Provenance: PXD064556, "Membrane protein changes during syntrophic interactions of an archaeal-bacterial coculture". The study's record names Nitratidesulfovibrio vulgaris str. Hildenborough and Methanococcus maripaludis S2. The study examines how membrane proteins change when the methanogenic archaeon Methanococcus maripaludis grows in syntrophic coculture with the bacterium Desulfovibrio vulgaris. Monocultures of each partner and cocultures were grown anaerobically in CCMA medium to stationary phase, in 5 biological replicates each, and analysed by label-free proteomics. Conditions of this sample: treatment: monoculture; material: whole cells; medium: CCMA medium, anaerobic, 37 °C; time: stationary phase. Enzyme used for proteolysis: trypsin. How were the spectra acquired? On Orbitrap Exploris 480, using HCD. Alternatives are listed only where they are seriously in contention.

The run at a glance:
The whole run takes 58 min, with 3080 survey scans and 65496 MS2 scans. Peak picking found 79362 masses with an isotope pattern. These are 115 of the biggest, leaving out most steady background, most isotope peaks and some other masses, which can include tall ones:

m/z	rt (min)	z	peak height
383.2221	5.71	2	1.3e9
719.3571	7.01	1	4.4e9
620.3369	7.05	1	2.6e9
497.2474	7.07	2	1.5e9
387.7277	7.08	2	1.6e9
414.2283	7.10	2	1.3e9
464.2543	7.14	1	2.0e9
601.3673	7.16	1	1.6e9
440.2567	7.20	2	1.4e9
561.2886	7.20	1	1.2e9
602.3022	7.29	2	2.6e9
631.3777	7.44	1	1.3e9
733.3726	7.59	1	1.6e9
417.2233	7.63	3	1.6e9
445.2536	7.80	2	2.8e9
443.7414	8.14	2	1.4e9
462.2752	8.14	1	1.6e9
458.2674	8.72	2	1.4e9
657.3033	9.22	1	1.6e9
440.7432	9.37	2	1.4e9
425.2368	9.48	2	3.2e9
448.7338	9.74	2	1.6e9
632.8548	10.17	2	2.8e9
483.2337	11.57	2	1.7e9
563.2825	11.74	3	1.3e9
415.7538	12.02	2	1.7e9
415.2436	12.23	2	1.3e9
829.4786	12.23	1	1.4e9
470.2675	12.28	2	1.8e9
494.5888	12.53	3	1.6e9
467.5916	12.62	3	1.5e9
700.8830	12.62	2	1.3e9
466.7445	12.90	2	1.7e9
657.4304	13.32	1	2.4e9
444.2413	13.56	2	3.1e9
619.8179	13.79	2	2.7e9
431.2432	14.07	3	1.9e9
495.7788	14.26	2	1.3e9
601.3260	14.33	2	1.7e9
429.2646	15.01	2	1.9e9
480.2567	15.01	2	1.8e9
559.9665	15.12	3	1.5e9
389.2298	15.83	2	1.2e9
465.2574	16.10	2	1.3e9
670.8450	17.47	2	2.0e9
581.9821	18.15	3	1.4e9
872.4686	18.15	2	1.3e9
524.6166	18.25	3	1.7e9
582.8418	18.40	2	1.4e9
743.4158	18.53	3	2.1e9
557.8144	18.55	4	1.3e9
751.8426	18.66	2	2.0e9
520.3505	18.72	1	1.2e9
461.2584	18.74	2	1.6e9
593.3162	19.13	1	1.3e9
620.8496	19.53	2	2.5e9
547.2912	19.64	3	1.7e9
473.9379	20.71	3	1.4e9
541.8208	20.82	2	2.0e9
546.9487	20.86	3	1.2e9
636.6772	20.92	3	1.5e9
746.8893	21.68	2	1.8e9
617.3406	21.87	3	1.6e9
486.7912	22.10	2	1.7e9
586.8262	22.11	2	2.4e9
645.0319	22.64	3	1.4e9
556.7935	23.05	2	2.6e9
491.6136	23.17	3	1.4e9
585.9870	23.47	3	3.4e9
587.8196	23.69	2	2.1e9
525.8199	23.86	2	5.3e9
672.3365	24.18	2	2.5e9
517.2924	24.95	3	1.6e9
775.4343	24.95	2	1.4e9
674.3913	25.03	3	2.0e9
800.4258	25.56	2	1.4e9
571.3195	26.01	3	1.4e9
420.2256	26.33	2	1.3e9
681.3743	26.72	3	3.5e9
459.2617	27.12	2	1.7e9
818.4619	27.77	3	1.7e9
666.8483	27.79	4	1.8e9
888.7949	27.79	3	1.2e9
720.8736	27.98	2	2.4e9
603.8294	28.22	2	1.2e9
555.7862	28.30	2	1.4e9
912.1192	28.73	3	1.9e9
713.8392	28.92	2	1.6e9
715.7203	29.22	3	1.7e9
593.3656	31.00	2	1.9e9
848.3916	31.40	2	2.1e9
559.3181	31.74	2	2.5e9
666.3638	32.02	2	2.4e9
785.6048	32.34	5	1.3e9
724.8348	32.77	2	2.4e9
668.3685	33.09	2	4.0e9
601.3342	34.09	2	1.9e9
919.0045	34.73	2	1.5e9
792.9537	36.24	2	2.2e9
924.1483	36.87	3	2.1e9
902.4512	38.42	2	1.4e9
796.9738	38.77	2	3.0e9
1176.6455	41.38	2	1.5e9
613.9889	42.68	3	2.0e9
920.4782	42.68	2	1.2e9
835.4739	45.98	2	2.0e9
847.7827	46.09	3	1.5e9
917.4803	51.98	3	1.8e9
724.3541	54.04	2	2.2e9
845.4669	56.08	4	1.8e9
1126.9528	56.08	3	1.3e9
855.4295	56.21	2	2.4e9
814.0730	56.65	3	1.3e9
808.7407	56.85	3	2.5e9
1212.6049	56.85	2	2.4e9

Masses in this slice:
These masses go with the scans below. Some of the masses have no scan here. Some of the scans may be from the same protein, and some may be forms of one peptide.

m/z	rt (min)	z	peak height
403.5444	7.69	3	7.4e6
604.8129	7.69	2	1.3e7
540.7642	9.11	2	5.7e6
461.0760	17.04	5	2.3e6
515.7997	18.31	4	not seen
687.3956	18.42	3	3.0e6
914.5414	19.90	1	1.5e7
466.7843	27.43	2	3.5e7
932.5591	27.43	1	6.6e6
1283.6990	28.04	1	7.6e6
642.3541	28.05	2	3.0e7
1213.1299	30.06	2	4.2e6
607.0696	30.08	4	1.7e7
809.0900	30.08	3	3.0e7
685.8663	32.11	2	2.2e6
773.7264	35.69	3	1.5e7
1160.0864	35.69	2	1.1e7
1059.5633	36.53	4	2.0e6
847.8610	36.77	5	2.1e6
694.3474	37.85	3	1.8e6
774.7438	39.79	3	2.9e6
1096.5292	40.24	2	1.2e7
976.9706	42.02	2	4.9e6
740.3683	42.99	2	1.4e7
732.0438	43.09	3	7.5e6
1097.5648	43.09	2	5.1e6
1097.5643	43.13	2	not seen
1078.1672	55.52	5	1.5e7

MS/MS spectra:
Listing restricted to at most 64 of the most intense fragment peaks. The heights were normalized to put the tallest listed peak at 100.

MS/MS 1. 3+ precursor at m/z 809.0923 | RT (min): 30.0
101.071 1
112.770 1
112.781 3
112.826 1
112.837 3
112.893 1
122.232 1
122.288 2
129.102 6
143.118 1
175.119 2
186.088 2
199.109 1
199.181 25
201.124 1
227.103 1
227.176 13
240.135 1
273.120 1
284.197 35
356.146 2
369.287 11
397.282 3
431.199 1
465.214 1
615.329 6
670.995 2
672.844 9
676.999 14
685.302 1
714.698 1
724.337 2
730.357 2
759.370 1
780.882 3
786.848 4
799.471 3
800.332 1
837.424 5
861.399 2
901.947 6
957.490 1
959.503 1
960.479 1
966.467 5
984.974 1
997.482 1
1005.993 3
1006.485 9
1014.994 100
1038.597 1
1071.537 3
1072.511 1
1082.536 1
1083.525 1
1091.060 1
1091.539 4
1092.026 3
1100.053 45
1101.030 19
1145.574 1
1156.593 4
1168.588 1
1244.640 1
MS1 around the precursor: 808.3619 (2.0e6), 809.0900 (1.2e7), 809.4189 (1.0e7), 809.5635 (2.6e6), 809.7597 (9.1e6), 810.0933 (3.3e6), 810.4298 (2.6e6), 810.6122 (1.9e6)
Sequence: IIGLPEELTDDRIVHSYGQNR (prob. 0.99)
Protein: RNase L inhibitor (MMP0382, Q6M089)
Fragment assignments: y1+ 175.119, y6+ 724.337, y7+ 861.399, y7++ 431.199, y10++ 615.329, y11++ 672.844, y12++ 730.357, y13++ 780.882, y14++ 837.424, y15++ 901.947, y16++ 966.467, y17++ 1014.994, y18++ 1071.537, y18+++ 714.698, y19++ 1100.053, y20++ 1156.593, b2+ 227.176, b3+ 284.197, b4+ 397.282, y17-H2O++ 1005.993, y17-NH3++ 1006.485, y19-NH3++ 1091.539, a2+ 199.181, a4+ 369.287, internal GQ 186.088, internal PE-CO 199.109, internal PE 227.103, internal PEE 356.146, internal PEELTD 685.302, imm. Q 101.071

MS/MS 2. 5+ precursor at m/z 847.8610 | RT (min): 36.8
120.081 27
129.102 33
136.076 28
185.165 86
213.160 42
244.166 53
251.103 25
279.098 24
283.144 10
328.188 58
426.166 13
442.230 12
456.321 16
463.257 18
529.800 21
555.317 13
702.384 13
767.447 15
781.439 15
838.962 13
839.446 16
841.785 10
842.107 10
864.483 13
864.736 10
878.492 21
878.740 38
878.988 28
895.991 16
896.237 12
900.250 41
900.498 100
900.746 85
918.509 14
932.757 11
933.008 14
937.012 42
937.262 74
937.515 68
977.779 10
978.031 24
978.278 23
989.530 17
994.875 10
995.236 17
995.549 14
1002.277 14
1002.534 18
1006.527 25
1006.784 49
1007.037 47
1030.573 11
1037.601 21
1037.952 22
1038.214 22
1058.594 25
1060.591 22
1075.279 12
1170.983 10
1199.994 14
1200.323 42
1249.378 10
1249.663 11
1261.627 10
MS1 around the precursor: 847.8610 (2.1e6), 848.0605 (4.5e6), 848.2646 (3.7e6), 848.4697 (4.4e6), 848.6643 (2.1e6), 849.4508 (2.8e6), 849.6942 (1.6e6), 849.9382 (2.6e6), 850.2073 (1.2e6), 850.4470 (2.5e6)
Sequence: VLDYFSGTELQNYFEKLKNNGIKPIHKPQYVDVLPK (prob. 0.90)
Protein: RNase L inhibitor (MMP0382, Q6M089)
Fragment assignments: y2+ 244.166, y4+ 456.321, y9+ 1058.594, y9++ 529.800, y13++ 767.447, y27+++ 1075.279, y30+++ 1170.983, y31+++ 1199.994, b2+ 213.160, b3+ 328.188, y1-H2O+ 129.102, a2+ 185.165, internal DYF 426.166, imm. F 120.081, imm. Y 136.076, y31+++ M+1 1200.323

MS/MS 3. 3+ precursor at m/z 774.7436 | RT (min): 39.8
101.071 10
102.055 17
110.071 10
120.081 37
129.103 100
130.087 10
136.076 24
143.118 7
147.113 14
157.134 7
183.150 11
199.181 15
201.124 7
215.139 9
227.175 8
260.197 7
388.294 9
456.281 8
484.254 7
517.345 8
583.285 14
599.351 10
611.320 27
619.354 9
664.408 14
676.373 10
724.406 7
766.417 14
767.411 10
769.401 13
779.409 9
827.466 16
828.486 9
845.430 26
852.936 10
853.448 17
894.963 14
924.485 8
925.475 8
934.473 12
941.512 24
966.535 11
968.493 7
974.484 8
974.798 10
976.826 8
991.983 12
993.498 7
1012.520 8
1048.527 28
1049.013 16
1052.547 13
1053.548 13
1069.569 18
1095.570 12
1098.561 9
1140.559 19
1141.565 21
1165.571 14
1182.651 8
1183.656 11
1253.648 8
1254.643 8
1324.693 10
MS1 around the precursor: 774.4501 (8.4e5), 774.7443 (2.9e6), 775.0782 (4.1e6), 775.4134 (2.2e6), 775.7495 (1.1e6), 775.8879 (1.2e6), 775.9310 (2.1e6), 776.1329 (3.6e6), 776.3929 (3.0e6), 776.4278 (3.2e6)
Sequence: KVLDYFSGTELQNYFEKLK (prob. 0.99)
Protein: RNase L inhibitor (MMP0382, Q6M089)
Fragment assignments: y1+ 147.113, y2+ 260.197, y3+ 388.294, y5+ 664.408, y6+ 827.466, y7+ 941.512, y8+ 1069.569, y9+ 1182.651, b4+ 456.281, b5+ 619.354, b6+ 766.417, b7+ 853.448, b10+ 1140.559, b11+ 1253.648, y1-H2O+ 129.103, y1-NH3+ 130.087, y7-NH3+ 924.485, y8-NH3+ 1052.547, b9-H2O+ 993.498, imm. Q 101.071, imm. E 102.055, imm. F 120.081, imm. Y 136.076, y8-NH3+ M+1 1053.548, b10+ M+1 1141.565, y9+ M+1 1183.656, b11+ M+1 1254.643

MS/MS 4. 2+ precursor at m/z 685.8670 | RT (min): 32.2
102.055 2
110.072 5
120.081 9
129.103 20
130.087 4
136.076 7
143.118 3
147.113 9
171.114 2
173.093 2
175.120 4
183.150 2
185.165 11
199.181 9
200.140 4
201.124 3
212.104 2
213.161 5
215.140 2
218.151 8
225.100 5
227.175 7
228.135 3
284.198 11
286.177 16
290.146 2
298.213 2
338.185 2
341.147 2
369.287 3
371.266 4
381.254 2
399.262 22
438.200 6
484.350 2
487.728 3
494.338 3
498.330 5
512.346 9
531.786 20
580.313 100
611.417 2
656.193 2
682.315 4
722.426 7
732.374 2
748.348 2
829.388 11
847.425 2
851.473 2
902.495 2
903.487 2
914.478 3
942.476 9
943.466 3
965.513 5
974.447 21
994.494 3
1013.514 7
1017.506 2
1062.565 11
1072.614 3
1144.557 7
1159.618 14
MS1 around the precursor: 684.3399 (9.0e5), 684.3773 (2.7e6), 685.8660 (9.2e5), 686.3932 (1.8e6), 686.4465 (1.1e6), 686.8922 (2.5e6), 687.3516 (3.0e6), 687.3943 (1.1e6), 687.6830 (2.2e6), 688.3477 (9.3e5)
Against scan 1, this peptide measures about 1054.54 Da lighter. Shared peaks include scan 1's b2+, b3+ and y1+. Shifted by that mass, divided by the ion's charge: that scan's y17++ to 487.728 (y8++ here).
Sequence: IIGLPEELTDDR (prob. 0.90)
Protein: RNase L inhibitor (MMP0382, Q6M089)
Fragment assignments: y1+ 175.120, y2+ 290.146, y6+ 748.348, y8+ 974.447, y8++ 487.728, y10+ 1144.557, b2+ 227.175, b3+ 284.198, b5+ 494.338, a2+ 199.181, imm. E 102.055

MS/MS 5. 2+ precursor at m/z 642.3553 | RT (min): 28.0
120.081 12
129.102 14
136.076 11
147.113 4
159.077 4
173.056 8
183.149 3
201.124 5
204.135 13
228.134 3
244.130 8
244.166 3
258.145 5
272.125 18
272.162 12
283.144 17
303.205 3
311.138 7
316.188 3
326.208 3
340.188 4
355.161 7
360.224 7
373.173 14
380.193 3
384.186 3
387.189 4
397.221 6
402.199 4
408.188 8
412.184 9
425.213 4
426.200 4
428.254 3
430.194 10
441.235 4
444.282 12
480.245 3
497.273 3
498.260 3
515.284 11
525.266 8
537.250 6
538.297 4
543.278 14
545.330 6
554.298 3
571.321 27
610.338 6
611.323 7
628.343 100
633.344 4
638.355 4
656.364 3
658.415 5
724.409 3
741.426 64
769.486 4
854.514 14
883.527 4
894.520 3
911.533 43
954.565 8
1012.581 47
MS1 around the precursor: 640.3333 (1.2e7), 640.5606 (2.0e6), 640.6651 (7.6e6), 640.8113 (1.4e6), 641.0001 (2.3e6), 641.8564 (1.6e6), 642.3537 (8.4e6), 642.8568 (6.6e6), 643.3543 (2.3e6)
Sequence: DGVTGLLGPNGVGK (prob. 0.99)
Protein: RNase L inhibitor (MMP0382, Q6M089)
Fragment assignments: y1+ 147.113, y2+ 204.135, y3+ 303.205, y4+ 360.224, y6+ 571.321, y7+ 628.343, y8+ 741.426, y9+ 854.514, y10+ 911.533, y11+ 1012.581, b2+ 173.056, b3+ 272.125, b4+ 373.173, b5+ 430.194, b6+ 543.278, b7+ 656.364, y1-H2O+ 129.102, y6-NH3+ 554.298, b4-H2O+ 355.161, b5-H2O+ 412.184, b6-H2O+ 525.266, b7-H2O+ 638.355, a3+ 244.130, a5+ 402.199, a6+ 515.284, p-H2O++ 633.344, internal TG 159.077, internal VT 201.124, internal GVT 258.145, internal TGL 272.162, internal PNGVG 425.213

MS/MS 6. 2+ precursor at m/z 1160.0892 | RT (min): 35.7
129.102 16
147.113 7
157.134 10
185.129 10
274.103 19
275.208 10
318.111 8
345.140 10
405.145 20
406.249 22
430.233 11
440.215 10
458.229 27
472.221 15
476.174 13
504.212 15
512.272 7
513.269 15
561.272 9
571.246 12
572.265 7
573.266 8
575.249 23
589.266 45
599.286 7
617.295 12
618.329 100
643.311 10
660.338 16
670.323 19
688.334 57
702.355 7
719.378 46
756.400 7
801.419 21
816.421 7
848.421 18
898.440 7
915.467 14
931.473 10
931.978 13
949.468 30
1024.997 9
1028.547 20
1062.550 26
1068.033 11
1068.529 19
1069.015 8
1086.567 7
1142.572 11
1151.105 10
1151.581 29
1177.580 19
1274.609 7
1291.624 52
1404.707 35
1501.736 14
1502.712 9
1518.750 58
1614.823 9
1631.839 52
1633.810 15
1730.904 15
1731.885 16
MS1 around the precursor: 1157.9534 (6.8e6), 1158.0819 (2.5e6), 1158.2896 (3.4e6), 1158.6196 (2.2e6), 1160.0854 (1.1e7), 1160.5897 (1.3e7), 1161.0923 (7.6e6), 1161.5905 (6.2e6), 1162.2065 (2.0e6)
Sequence: ALSGEMVLNLNDLTETPDMKK (prob. 0.99)
Protein: RNase L inhibitor (MMP0382, Q6M089)
Fragment assignments: y1+ 147.113, y2+ 275.208, y3+ 406.249, y5+ 618.329, y6+ 719.378, y7+ 848.421, y8+ 949.468, y9+ 1062.550, y10+ 1177.580, y11+ 1291.624, y12+ 1404.707, y13+ 1518.750, y14+ 1631.839, y14++ 816.421, y15+ 1730.904, y16++ 931.473, y19++ 1068.033, b2+ 185.129, b5+ 458.229, b6+ 589.266, b7+ 688.334, b8+ 801.419, b9+ 915.467, b10+ 1028.547, y1-H2O+ 129.102, y6-NH3+ 702.355, y13-NH3+ 1501.736, b5-H2O+ 440.215, b7-H2O+ 670.323, b9-NH3+ 898.440, a2+ 157.134, a5+ 430.233, a6+ 561.272, a7+ 660.338, p-NH3++ 1151.581, internal SGE 274.103, internal GEM 318.111, internal SGEM 405.145, internal PDMK 472.221, y16++ M+1 931.978, y19++ M+1 1068.529

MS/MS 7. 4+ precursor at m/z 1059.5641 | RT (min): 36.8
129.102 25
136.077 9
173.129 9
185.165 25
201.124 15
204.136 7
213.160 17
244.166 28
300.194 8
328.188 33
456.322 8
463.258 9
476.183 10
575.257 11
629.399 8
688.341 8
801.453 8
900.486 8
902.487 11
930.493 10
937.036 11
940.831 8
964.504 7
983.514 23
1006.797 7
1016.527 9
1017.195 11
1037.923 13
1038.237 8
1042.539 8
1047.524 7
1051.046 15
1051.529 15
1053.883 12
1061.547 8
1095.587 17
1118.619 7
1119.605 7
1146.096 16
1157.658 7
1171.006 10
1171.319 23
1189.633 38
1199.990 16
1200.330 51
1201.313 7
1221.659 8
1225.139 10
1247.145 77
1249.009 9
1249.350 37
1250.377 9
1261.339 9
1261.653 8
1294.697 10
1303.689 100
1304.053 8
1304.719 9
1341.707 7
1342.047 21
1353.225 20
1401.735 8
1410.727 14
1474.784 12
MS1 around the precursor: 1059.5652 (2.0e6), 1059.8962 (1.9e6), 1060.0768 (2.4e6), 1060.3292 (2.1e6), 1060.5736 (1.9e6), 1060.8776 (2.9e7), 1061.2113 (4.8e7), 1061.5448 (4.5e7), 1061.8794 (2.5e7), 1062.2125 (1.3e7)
The same neutral mass as scan 2, in a different charge state and at about the same time. Shared peaks include that scan's b2+, b3+, y2+, y4+ and y31+++.
Sequence: VLDYFSGTELQNYFEKLKNNGIKPIHKPQYVDVLPK (prob. 0.60) or anything else (prob. 0.40)
Protein: RNase L inhibitor (MMP0382, Q6M089), if the peptide is right
Fragment assignments: y2+ 244.166, y4+ 456.322, y31+++ 1199.990, y32+++ 1249.009, y34+++ 1341.707, b2+ 213.160, b3+ 328.188, b26+++ 1017.195, y1-H2O+ 129.102, a2+ 185.165, a3+ 300.194, imm. Y 136.077, y31+++ M+1 1200.330, y32+++ M+1 1249.350, y34+++ M+1 1342.047

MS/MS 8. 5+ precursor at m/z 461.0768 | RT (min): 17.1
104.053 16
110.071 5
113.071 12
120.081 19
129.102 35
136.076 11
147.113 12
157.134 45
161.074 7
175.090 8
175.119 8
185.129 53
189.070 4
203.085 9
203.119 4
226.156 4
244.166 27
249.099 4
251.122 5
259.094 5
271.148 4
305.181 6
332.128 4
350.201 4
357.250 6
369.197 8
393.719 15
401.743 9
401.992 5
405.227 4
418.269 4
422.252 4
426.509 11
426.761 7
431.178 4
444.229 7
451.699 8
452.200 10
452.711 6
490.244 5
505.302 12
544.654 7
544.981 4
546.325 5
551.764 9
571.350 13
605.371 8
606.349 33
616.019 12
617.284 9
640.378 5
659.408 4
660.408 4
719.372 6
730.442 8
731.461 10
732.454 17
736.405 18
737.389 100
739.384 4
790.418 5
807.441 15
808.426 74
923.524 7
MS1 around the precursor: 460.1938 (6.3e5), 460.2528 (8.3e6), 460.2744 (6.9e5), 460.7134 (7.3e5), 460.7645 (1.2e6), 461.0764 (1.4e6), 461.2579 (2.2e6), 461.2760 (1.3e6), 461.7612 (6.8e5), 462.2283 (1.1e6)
Sequence: LKNNGIKPIHKPQYVDVLPK (prob. 0.90)
Protein: RNase L inhibitor (MMP0382, Q6M089)
Fragment assignments: y1+ 147.113, y2+ 244.166, y3+ 357.250, y5+ 571.350, b6+ 640.378, b14+++ 544.654, b16++ 923.524, b16+++ 616.019, y1-H2O+ 129.102, y2-H2O+ 226.156, imm. H 110.071, imm. Y 136.076
Probably mixed in: IAMTSITGK, charge 2, m/z 461.26; its peaks: b2+ 185.129, y3+ 305.181, y4+ 418.269, y5+ 505.302, y6+ 606.349, y7+ 737.389, y8+ 808.426

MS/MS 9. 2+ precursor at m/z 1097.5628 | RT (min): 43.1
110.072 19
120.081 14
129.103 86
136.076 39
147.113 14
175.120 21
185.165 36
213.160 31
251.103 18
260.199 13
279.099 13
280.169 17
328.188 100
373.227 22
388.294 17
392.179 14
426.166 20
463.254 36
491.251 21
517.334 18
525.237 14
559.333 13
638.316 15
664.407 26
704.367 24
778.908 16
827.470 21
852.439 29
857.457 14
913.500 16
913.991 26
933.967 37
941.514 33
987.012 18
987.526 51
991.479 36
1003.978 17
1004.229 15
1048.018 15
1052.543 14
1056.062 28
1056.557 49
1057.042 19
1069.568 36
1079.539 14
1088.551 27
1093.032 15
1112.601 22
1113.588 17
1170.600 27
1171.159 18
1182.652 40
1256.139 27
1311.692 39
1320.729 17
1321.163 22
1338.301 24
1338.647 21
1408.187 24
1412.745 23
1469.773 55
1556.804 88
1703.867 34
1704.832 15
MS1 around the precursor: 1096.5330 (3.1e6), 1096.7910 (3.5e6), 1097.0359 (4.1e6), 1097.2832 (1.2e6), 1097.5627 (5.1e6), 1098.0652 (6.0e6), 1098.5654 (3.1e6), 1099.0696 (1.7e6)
Compared with scan 3, this peptide measures about 128.10 Da lighter. Shared peaks include that scan's y1+, y2+, y3+, y5+, y6+, y7+, y8+ and y9+. Moved by the same mass: scan 3's b4+ to 328.188 (b3+ here), b5+ to 491.251 (b4+ here), b6+ to 638.316 (b5+ here).
Sequence: VLDYFSGTELQNYFEKLK (prob. 0.99)
Protein: RNase L inhibitor (MMP0382, Q6M089)
Fragment assignments: y1+ 147.113, y2+ 260.199, y3+ 388.294, y4+ 517.334, y5+ 664.407, y6+ 827.470, y7+ 941.514, y8+ 1069.568, y9+ 1182.652, y10+ 1311.692, y11+ 1412.745, y12+ 1469.773, y13+ 1556.804, y13++ 778.908, y14+ 1703.867, y14++ 852.439, y15++ 933.967, y16++ 991.479, y17++ 1048.018, b2+ 213.160, b3+ 328.188, b4+ 491.251, b5+ 638.316, y1-H2O+ 129.103, y8-NH3+ 1052.543, a2+ 185.165, a4+ 463.254, p-H2O++ 1088.551, internal DY-CO 251.103, internal DY 279.099, internal DYF 426.166, imm. F 120.081, imm. Y 136.076

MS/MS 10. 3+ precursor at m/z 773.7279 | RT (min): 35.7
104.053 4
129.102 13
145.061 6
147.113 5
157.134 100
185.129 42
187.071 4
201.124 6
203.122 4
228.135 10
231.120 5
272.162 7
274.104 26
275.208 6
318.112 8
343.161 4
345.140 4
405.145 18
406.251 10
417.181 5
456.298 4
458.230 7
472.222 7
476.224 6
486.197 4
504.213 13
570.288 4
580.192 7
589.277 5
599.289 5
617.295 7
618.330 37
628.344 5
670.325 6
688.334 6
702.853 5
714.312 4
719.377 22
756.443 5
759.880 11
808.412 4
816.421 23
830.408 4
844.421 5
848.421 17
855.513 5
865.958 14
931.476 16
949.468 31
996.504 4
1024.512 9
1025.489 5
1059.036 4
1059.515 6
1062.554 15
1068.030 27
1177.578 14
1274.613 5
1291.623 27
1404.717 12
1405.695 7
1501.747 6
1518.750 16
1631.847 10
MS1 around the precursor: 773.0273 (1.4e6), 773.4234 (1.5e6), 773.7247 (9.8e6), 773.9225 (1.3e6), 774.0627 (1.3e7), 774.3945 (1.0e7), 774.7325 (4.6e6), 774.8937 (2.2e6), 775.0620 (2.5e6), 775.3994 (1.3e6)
Same neutral mass as scan 6, in a different charge state and at about the same time. The peaks in common include scan 6's y10+, y11+, y12+, y13+, y14+, y14++, y16++ and y19++.
Sequence: ALSGEMVLNLNDLTETPDMKK (prob. 0.99)
Protein: RNase L inhibitor (MMP0382, Q6M089)
Fragment assignments: y1+ 147.113, y2+ 275.208, y3+ 406.251, y5+ 618.330, y6+ 719.377, y7+ 848.421, y8+ 949.468, y9+ 1062.554, y10+ 1177.578, y11+ 1291.623, y12+ 1404.717, y12++ 702.853, y13+ 1518.750, y13++ 759.880, y14+ 1631.847, y14++ 816.421, y15++ 865.958, y16++ 931.476, y18++ 1024.512, y19++ 1068.030, b2+ 185.129, b3+ 272.162, b5+ 458.230, b7+ 688.334, y1-H2O+ 129.102, y7-H2O+ 830.408, y19-NH3++ 1059.515, b7-H2O+ 670.325, a2+ 157.134, internal SG 145.061, internal GE 187.071, internal LS 201.124, internal LN 228.135, internal SGE 274.104, internal GEM 318.112, internal LND 343.161, internal SGEM 405.145, internal GEMV 417.181, internal PDMK 472.222, imm. M 104.053

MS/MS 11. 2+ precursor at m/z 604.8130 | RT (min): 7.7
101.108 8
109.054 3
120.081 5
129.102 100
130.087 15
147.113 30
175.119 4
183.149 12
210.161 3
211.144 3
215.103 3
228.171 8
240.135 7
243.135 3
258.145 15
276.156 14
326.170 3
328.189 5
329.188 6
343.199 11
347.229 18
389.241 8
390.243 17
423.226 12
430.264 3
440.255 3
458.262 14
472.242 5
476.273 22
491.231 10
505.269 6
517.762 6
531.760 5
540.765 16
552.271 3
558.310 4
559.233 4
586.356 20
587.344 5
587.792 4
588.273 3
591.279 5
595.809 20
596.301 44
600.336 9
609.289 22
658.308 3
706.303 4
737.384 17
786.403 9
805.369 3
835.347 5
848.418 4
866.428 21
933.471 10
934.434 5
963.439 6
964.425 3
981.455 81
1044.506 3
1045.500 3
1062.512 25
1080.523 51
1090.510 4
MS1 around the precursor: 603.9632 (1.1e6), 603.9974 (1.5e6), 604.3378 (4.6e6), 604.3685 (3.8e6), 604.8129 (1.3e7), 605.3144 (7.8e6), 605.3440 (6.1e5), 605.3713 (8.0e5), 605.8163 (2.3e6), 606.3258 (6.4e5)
Sequence: KVDEKGEFEK (prob. 0.99)
Protein: RNase L inhibitor (MMP0382, Q6M089)
Fragment assignments: y1+ 147.113, y2+ 276.156, y3+ 423.226, y4+ 552.271, y5+ 609.289, y6+ 737.384, y7+ 866.428, y8+ 981.455, y8++ 491.231, y9+ 1080.523, y9++ 540.765, b2+ 228.171, b3+ 343.199, b4+ 472.242, b5+ 600.336, b7+ 786.403, b8+ 933.471, b9+ 1062.512, b9++ 531.760, y1-H2O+ 129.102, y1-NH3+ 130.087, y2-H2O+ 258.145, y5-H2O+ 591.279, y7-H2O+ 848.418, y8-H2O+ 963.439, y8-NH3+ 964.425, b2-H2O+ 210.161, b2-NH3+ 211.144, b3-NH3+ 326.170, b9-H2O+ 1044.506, a1+ 101.108, p-H2O++ 595.809, p-NH3++ 596.301, internal VD 215.103, imm. F 120.081

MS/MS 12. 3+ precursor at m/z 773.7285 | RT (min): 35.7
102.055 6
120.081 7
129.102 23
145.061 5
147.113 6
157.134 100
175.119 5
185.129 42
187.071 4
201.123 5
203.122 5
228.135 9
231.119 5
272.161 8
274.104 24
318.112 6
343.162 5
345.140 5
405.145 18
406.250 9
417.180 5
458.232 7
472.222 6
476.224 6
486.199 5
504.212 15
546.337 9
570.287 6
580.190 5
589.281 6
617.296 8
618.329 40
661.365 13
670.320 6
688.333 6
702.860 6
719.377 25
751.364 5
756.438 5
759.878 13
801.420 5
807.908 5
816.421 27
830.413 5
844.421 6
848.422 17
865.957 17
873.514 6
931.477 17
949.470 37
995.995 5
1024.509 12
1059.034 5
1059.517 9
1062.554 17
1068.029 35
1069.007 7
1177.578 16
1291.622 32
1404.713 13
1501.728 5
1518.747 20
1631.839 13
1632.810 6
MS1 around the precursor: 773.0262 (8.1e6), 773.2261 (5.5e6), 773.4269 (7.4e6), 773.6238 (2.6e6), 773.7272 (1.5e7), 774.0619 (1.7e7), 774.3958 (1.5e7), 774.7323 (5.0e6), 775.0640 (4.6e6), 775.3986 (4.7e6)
The same neutral mass as scan 6, in a different charge state and at about the same time. The peaks in common include scan 6's y10+, y11+, y12+, y13+, y14+, y14++, y16++ and y19++.
Sequence: ALSGEMVLNLNDLTETPDMKK (prob. 0.99)
Protein: RNase L inhibitor (MMP0382, Q6M089)
Fragment assignments: y1+ 147.113, y3+ 406.250, y5+ 618.329, y6+ 719.377, y7+ 848.422, y8+ 949.470, y9+ 1062.554, y10+ 1177.578, y11+ 1291.622, y12+ 1404.713, y12++ 702.860, y13+ 1518.747, y13++ 759.878, y14+ 1631.839, y14++ 816.421, y15++ 865.957, y16++ 931.477, y17++ 995.995, y18++ 1024.509, y19++ 1068.029, b2+ 185.129, b3+ 272.161, b5+ 458.232, b7+ 688.333, b8+ 801.420, y1-H2O+ 129.102, y7-H2O+ 830.413, y13-NH3+ 1501.728, y13-NH3++ 751.364, y14-NH3++ 807.908, y19-NH3++ 1059.517, b7-H2O+ 670.320, a2+ 157.134, internal SG 145.061, internal GE 187.071, internal LS 201.123, internal LN 228.135, internal SGE 274.104, internal GEM 318.112, internal LND 343.162, internal SGEM 405.145, internal GEMV 417.180, internal PDMK 472.222, imm. E 102.055

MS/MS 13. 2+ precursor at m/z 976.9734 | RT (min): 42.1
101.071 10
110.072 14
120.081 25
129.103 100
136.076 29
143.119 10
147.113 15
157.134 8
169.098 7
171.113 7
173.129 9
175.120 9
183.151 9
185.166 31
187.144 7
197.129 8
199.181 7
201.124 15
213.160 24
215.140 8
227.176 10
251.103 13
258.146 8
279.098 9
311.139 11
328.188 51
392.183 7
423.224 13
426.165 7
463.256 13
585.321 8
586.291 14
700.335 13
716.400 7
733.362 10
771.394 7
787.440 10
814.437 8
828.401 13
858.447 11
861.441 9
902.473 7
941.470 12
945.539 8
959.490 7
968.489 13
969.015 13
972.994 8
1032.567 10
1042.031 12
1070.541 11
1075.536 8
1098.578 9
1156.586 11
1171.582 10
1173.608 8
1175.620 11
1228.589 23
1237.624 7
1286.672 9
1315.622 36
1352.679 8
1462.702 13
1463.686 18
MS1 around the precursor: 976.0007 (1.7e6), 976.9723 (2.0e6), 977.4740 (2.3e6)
Against scan 9, this peptide measures about 241.18 Da lighter. Recurring here: that scan's b2+, b3+ and y1+. Moved by the same mass: scan 9's y5+ to 423.224 (y3+ here), y6+ to 586.291 (y4+ here), y7+ to 700.335 (y5+ here), y8+ to 828.401 (y6+ here), y9+ to 941.470 (y7+ here).
Sequence: VLDYFSGTELQNYFEK (prob. 0.99)
Protein: RNase L inhibitor (MMP0382, Q6M089)
Fragment assignments: y1+ 147.113, y3+ 423.224, y4+ 586.291, y5+ 700.335, y6+ 828.401, y7+ 941.470, y9+ 1171.582, y10+ 1228.589, y11+ 1315.622, y12+ 1462.702, b2+ 213.160, b3+ 328.188, y1-H2O+ 129.103, y2-H2O+ 258.146, a2+ 185.166, internal LDY 392.183, internal DYF 426.165, imm. Q 101.071, imm. F 120.081, imm. Y 136.076

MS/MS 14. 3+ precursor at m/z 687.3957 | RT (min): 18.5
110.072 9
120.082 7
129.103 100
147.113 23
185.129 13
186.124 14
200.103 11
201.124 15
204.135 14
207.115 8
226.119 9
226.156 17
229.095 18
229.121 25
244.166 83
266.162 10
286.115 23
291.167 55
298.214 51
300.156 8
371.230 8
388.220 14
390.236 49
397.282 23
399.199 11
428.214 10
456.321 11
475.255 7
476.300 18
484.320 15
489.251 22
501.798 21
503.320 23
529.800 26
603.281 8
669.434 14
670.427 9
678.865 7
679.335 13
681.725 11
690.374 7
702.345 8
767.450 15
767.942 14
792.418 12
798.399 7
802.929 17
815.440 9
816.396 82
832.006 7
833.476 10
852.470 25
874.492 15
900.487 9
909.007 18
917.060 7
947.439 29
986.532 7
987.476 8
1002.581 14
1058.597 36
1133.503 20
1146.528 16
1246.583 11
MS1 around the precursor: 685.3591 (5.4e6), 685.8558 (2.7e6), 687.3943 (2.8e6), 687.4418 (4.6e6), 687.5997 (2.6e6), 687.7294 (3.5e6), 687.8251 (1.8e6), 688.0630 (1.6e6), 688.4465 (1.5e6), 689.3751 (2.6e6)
Relative to scan 8, the neutral mass is about 241.18 Da lighter. The peaks in common include scan 8's y1+ and y2+. Moved by the same mass, divided by the ion's charge: scan 8's b6+ to 399.199 (b4+ here), b16++ to 802.929 (b14++ here).
Sequence: NNGIKPIHKPQYVDVLPK (prob. 0.99)
Protein: RNase L inhibitor (MMP0382, Q6M089)
Fragment assignments: y1+ 147.113, y2+ 244.166, y4+ 456.321, y7+ 833.476, y9+ 1058.597, y9++ 529.800, y13++ 767.450, b2+ 229.095, b3+ 286.115, b4+ 399.199, b8+ 874.492, b9+ 1002.581, b9++ 501.798, b14++ 802.929, b15++ 852.470, b16++ 909.007, y1-H2O+ 129.103, y2-H2O+ 226.156, b16-NH3++ 900.487, p-NH3+++ 681.725, internal KPIH 476.300, internal PQYVD 603.281, internal PQYVDV 702.345, imm. H 110.072

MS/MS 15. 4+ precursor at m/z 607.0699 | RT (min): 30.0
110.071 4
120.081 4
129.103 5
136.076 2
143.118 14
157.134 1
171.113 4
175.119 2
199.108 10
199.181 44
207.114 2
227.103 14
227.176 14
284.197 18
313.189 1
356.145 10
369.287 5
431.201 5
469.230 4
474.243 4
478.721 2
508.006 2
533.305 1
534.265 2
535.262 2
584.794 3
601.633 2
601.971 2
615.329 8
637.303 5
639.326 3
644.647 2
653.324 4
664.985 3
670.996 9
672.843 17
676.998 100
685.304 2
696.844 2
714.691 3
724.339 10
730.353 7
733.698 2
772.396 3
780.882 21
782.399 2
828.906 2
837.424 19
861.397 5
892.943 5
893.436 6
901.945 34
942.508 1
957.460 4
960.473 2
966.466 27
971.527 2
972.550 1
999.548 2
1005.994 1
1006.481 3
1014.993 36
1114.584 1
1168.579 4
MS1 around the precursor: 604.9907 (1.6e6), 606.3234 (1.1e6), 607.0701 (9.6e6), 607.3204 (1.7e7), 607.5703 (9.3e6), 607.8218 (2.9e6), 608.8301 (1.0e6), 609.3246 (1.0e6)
The same neutral mass as scan 1, in a different charge state and at about the same time. Recurring here: that scan's y11++, y12++, y13++, y14++, y15++, y16++, y17++ and y18+++.
Sequence: IIGLPEELTDDRIVHSYGQNR (prob. 0.99)
Protein: RNase L inhibitor (MMP0382, Q6M089)
Fragment assignments: y1+ 175.119, y4+ 474.243, y5+ 637.303, y6+ 724.339, y7+ 861.397, y7++ 431.201, y8+ 960.473, y10++ 615.329, y11++ 672.843, y12++ 730.353, y13++ 780.882, y14++ 837.424, y15++ 901.945, y15+++ 601.633, y16++ 966.466, y16+++ 644.647, y17++ 1014.993, y17+++ 676.998, y18+++ 714.691, y19+++ 733.698, b2+ 227.176, b3+ 284.197, y14-NH3++ 828.906, y15-H2O++ 892.943, y15-NH3++ 893.436, y16-H2O++ 957.460, y17-H2O++ 1005.994, y17-NH3++ 1006.481, a2+ 199.181, internal IG-CO 143.118, internal IG 171.113, internal PE-CO 199.108, internal PE 227.103, internal PEE 356.145, internal LPEE 469.230, internal PEELTD 685.304, imm. H 110.071, imm. Y 136.076, y15+++ M+1 601.971

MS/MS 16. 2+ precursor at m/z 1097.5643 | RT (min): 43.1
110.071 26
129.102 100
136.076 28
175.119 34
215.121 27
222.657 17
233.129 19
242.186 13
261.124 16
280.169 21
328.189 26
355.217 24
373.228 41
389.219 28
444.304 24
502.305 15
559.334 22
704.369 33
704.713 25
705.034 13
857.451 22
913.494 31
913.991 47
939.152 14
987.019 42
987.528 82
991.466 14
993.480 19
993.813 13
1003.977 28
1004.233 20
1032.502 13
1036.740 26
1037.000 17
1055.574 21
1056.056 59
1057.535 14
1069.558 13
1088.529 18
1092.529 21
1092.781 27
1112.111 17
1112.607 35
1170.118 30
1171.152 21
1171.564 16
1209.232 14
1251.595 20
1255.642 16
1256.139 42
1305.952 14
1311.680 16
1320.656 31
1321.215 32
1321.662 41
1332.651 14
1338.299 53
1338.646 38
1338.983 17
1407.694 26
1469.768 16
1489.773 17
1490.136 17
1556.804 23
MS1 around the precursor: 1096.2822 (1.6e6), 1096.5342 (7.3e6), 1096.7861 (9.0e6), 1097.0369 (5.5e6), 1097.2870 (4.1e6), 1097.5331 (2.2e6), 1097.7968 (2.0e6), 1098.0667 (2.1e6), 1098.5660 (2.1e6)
Same precursor as scan 9 and at about the same time. Recurring here: scan 9's b3+, y8+, y10+, y12+, y13+ and y16++.
Sequence: VLDYFSGTELQNYFEKLK (prob. 0.90)
Protein: RNase L inhibitor (MMP0382, Q6M089)
Fragment assignments: y8+ 1069.558, y10+ 1311.680, y12+ 1469.768, y13+ 1556.804, y16++ 991.466, b3+ 328.189, y1-H2O+ 129.102, y2-H2O+ 242.186, imm. Y 136.076

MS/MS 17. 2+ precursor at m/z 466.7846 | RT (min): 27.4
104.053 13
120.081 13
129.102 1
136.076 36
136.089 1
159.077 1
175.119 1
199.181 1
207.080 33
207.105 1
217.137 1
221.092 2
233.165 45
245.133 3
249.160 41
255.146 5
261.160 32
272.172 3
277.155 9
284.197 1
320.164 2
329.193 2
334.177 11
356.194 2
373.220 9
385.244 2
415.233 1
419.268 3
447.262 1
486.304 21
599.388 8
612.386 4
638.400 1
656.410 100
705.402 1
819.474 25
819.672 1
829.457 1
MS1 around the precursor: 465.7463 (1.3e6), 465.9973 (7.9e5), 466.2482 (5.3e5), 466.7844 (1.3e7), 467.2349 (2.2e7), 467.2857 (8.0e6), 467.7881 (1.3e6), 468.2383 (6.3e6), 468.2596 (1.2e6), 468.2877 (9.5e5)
Sequence: LYGLITPR (prob. 0.99)
Protein: RNase L inhibitor (MMP0382, Q6M089)
Fragment assignments: y1+ 175.119, y2+ 272.172, y3+ 373.220, y4+ 486.304, y5+ 599.388, y6+ 656.410, y7+ 819.474, b2+ 277.155, b3+ 334.177, b4+ 447.262, y2-NH3+ 255.146, y3-NH3+ 356.194, y6-H2O+ 638.400, a2+ 249.160, a4+ 419.268, internal YG 221.092, internal GLI 284.197, internal GLIT 385.244, imm. Y 136.076

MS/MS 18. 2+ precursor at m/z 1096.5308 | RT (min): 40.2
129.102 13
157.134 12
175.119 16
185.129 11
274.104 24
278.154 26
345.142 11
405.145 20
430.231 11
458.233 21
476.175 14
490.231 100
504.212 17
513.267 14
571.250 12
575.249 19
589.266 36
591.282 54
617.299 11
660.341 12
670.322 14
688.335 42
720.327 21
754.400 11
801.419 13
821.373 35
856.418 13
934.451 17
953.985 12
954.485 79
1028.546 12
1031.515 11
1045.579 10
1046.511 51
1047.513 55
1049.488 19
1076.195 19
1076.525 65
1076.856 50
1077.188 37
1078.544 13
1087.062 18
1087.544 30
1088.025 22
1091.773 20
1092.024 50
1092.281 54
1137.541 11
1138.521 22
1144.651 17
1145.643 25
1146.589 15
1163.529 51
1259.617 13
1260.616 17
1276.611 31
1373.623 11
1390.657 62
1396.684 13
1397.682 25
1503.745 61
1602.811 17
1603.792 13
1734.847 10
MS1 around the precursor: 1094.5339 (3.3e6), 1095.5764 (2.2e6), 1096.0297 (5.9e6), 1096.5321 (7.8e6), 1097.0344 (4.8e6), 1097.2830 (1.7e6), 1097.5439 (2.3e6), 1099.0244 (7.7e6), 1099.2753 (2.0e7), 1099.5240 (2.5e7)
Sequence: ALSGEMVLNLNDLTETPDMK selected as M+1 (prob. 0.90)
Protein: RNase L inhibitor (MMP0382, Q6M089)
Fragment assignments: y2+ 278.154, y4+ 490.231, y5+ 591.282, y6+ 720.327, y7+ 821.373, y8+ 934.451, y9+ 1049.488, y10+ 1163.529, y11+ 1276.611, y12+ 1390.657, y13+ 1503.745, y14+ 1602.811, b2+ 185.129, b6+ 589.266, b7+ 688.335, b8+ 801.419, b10+ 1028.546, y1-H2O+ 129.102, y12-NH3+ 1373.623, b6-H2O+ 571.250, b7-H2O+ 670.322, a2+ 157.134, a7+ 660.341, internal SGE 274.104, internal SGEM 405.145

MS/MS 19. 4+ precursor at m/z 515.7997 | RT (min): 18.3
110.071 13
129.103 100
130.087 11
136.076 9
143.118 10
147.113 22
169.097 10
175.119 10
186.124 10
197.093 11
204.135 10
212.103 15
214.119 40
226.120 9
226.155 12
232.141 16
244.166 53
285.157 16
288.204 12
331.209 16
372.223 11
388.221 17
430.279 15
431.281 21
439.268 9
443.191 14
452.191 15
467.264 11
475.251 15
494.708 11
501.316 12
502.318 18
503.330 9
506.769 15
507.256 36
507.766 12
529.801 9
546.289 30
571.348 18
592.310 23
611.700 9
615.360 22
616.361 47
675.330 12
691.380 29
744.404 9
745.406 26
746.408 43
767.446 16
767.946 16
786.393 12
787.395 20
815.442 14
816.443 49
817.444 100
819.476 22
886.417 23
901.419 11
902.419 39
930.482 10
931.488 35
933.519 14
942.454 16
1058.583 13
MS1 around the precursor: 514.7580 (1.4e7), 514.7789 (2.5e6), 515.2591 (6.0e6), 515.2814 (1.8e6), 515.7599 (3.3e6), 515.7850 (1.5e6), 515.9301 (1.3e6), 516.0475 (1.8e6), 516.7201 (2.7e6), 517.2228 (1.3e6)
Same neutral mass as scan 14, in a different charge state and at about the same time. Shared peaks include that scan's y1+, y2+, y9+, y9++ and y13++.
Sequence: NNGIKPIHKPQYVDVLPK (prob. 0.90)
Protein: RNase L inhibitor (MMP0382, Q6M089)
Fragment assignments: y1+ 147.113, y2+ 244.166, y5+ 571.348, y9+ 1058.583, y9++ 529.801, y13++ 767.446, b13++ 745.406, y1-H2O+ 129.103, y1-NH3+ 130.087, y2-H2O+ 226.155, y7-NH3+ 816.443, imm. H 110.071, imm. Y 136.076, y13++ M+1 767.946
Probably mixed in: GIKIEDDDIASPSGK, charge 3, m/z 515.60; its peaks: y2+ 204.135, y4+ 388.221, y5+ 475.251, y6+ 546.289, b8+ 886.417

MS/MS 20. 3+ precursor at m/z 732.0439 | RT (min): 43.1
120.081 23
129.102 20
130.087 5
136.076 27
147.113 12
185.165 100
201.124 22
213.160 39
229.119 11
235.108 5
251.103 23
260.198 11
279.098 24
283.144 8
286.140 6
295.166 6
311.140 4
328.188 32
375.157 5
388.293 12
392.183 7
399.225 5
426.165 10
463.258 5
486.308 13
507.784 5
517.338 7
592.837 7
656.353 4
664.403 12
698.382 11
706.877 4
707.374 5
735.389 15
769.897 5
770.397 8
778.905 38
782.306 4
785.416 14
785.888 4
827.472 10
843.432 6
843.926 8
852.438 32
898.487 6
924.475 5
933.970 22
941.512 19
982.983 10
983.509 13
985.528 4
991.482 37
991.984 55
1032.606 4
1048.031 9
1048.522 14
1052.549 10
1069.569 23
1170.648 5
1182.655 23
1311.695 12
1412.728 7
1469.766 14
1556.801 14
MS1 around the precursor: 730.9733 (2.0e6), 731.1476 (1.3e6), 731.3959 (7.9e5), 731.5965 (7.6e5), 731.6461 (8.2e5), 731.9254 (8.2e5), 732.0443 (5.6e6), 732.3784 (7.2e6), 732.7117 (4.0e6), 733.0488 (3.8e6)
The same neutral mass as scan 9, in a different charge state and at about the same time. The peaks in common include that scan's y10+, y12+, y13+, y13++, y14++, y15++, y16++ and y17++.
Sequence: VLDYFSGTELQNYFEKLK (prob. 0.99)
Protein: RNase L inhibitor (MMP0382, Q6M089)
Fragment assignments: y1+ 147.113, y2+ 260.198, y3+ 388.293, y4+ 517.338, y5+ 664.403, y6+ 827.472, y7+ 941.512, y8+ 1069.569, y9+ 1182.655, y10+ 1311.695, y10++ 656.353, y11++ 706.877, y12+ 1469.766, y12++ 735.389, y13+ 1556.801, y13++ 778.905, y14++ 852.438, y15++ 933.970, y16++ 991.482, y17++ 1048.031, b2+ 213.160, b3+ 328.188, y1-H2O+ 129.102, y1-NH3+ 130.087, y8-NH3+ 1052.549, y13-H2O++ 769.897, y13-NH3++ 770.397, y14-H2O++ 843.432, y14-NH3++ 843.926, a2+ 185.165, internal LD-CO 201.124, internal LD 229.119, internal FS 235.108, internal DY-CO 251.103, internal DY 279.098, internal YF-CO 283.144, internal YF 311.140, internal LDY 392.183, internal DYF 426.165, imm. F 120.081, imm. Y 136.076, y11++ M+1 707.374, y16++ M+1 991.984

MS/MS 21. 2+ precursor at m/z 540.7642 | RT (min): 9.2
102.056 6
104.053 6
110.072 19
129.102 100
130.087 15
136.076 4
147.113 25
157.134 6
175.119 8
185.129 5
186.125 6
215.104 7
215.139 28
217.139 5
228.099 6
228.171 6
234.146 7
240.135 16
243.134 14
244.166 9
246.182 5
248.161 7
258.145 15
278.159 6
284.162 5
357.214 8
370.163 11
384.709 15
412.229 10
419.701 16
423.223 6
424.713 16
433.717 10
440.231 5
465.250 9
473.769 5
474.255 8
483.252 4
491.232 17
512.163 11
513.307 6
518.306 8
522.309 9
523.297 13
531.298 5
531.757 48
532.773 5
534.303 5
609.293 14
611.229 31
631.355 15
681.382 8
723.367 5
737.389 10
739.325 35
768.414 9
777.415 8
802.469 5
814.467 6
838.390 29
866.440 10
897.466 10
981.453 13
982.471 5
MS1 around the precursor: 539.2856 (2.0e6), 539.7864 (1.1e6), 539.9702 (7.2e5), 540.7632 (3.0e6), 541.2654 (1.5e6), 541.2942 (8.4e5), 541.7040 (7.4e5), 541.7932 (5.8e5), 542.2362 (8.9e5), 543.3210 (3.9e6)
Compared with scan 11, this peptide measures about 128.10 Da lighter. Recurring here: that scan's y1+, y3+, y5+, y6+, y7+, y8+ and y8++. Shifted by that mass: scan 11's b3+ to 215.104 (b2+ here).
Sequence: VDEKGEFEK (prob. 0.99)
Protein: RNase L inhibitor (MMP0382, Q6M089)
Fragment assignments: y1+ 147.113, y3+ 423.223, y5+ 609.293, y6+ 737.389, y7+ 866.440, y7++ 433.717, y8+ 981.453, y8++ 491.232, b2+ 215.104, y1-H2O+ 129.102, y1-NH3+ 130.087, y2-H2O+ 258.145, y7-H2O++ 424.713, p-H2O++ 531.757, imm. E 102.056

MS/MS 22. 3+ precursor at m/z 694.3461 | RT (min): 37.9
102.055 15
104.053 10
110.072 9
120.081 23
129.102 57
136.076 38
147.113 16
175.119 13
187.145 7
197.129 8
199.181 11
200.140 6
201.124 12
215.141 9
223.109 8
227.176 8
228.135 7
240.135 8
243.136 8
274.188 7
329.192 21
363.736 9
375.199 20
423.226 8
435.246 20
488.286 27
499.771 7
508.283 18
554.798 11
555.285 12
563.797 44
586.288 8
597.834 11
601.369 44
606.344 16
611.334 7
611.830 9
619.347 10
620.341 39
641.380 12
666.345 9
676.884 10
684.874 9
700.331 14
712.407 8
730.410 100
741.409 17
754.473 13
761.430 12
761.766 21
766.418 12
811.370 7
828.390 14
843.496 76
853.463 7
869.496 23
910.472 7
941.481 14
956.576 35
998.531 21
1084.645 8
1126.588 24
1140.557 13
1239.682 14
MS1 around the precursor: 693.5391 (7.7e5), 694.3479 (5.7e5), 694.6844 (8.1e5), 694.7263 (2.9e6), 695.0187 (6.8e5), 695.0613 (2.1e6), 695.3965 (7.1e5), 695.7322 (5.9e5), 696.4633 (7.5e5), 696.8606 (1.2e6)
Against scan 13, the neutral mass is about 128.08 Da heavier. Recurring here: that scan's y1+, y3+, y4+, y5+, y6+ and y7+.
Sequence: KVLDYFSGTELQNYFEK (prob. 0.99)
Protein: RNase L inhibitor (MMP0382, Q6M089)
Fragment assignments: y1+ 147.113, y3+ 423.226, y4+ 586.288, y5+ 700.331, y6+ 828.390, y7+ 941.481, b5+ 619.347, b6+ 766.418, b8+ 910.472, b10+ 1140.557, y1-H2O+ 129.102, y6-NH3+ 811.370, b6-NH3++ 375.199, imm. E 102.055, imm. F 120.081, imm. Y 136.076
Probably mixed in: KRINEIDEQLIELIAER, charge 3, m/z 694.73; its peaks: y1+ 175.119, y4+ 488.286, y5+ 601.369, y6+ 730.410, y7+ 843.496, y8+ 956.576, b8+ 998.531, y9+ 1084.645, b9+ 1126.588

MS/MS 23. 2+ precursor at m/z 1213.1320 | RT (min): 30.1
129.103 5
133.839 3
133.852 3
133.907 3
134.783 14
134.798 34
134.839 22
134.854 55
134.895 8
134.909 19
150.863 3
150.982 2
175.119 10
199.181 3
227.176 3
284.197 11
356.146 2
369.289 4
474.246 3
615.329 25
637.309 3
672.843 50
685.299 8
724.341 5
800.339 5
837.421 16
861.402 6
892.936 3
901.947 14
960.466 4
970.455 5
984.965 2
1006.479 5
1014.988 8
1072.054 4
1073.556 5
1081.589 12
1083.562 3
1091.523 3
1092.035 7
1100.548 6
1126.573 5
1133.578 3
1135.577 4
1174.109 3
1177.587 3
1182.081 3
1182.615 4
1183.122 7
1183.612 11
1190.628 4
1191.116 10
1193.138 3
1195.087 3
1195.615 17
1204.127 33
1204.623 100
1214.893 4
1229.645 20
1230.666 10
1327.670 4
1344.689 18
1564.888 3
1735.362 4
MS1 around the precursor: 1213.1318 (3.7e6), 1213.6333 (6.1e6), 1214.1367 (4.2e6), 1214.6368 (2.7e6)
Same neutral mass as scan 15, at another charge and at about the same time. Recurring here: scan 15's y6+, y7+, y8+, y10++, y11++, y14++, y15++ and y17++.
Sequence: IIGLPEELTDDRIVHSYGQNR (prob. 0.99)
Protein: RNase L inhibitor (MMP0382, Q6M089)
Fragment assignments: y1+ 175.119, y4+ 474.246, y5+ 637.309, y6+ 724.341, y7+ 861.402, y8+ 960.466, y9+ 1073.556, y10+ 1229.645, y10++ 615.329, y11+ 1344.689, y11++ 672.843, y14++ 837.421, y15++ 901.947, y17++ 1014.988, b2+ 227.176, b3+ 284.197, b10+ 1081.589, b14+ 1564.888, y11-NH3+ 1327.670, y15-H2O++ 892.936, y17-NH3++ 1006.479, y19-NH3++ 1091.523, a2+ 199.181, p-H2O++ 1204.127, p-NH3++ 1204.623, internal PEE 356.146

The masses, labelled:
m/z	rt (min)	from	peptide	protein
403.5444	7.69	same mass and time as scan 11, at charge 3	KVDEKGEFEK	RNase L inhibitor (Q6M089)
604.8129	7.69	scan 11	KVDEKGEFEK	RNase L inhibitor (Q6M089)
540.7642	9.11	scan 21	VDEKGEFEK	RNase L inhibitor (Q6M089)
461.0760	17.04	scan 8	LKNNGIKPIHKPQYVDVLPK	RNase L inhibitor (Q6M089)
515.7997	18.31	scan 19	NNGIKPIHKPQYVDVLPK	RNase L inhibitor (Q6M089)
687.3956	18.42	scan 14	NNGIKPIHKPQYVDVLPK	RNase L inhibitor (Q6M089)
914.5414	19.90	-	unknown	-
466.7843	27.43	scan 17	LYGLITPR	RNase L inhibitor (Q6M089)
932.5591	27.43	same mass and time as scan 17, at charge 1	LYGLITPR	RNase L inhibitor (Q6M089)
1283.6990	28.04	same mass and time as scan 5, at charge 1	DGVTGLLGPNGVGK	RNase L inhibitor (Q6M089)
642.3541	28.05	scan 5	DGVTGLLGPNGVGK	RNase L inhibitor (Q6M089)
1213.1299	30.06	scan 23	IIGLPEELTDDRIVHSYGQNR	RNase L inhibitor (Q6M089)
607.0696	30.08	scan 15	IIGLPEELTDDRIVHSYGQNR	RNase L inhibitor (Q6M089)
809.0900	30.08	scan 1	IIGLPEELTDDRIVHSYGQNR	RNase L inhibitor (Q6M089)
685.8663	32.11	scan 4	IIGLPEELTDDR	RNase L inhibitor (Q6M089)
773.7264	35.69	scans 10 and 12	ALSGEMVLNLNDLTETPDMKK	RNase L inhibitor (Q6M089)
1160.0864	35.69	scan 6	ALSGEMVLNLNDLTETPDMKK	RNase L inhibitor (Q6M089)
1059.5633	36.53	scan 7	VLDYFSGTELQNYFEKLKNNGIKPIHKPQYVDVLPK (uncertain)	RNase L inhibitor (Q6M089), if the peptide is right
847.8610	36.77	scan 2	VLDYFSGTELQNYFEKLKNNGIKPIHKPQYVDVLPK	RNase L inhibitor (Q6M089)
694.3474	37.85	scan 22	KVLDYFSGTELQNYFEK	RNase L inhibitor (Q6M089)
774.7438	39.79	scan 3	KVLDYFSGTELQNYFEKLK	RNase L inhibitor (Q6M089)
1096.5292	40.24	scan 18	ALSGEMVLNLNDLTETPDMK selected as M+1	RNase L inhibitor (Q6M089)
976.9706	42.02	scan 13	VLDYFSGTELQNYFEK	RNase L inhibitor (Q6M089)
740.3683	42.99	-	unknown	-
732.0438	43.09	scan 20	VLDYFSGTELQNYFEKLK	RNase L inhibitor (Q6M089)
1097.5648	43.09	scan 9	VLDYFSGTELQNYFEKLK	RNase L inhibitor (Q6M089)
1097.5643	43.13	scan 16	VLDYFSGTELQNYFEKLK	RNase L inhibitor (Q6M089)
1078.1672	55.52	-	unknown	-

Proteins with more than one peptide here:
- Scans 1, 2, 3, 4, 5, 6, 8, 9, 10, 11, 12, 13, 14, 15, 16, 17, 18, 19, 20, 21, 22 and 23: 15 peptides of RNase L inhibitor (MMP0382, Q6M089). These scans cover residues 68-88, 91-112, 118-174 and 186-195 of its 590 residues. Scan 7 may belong here too.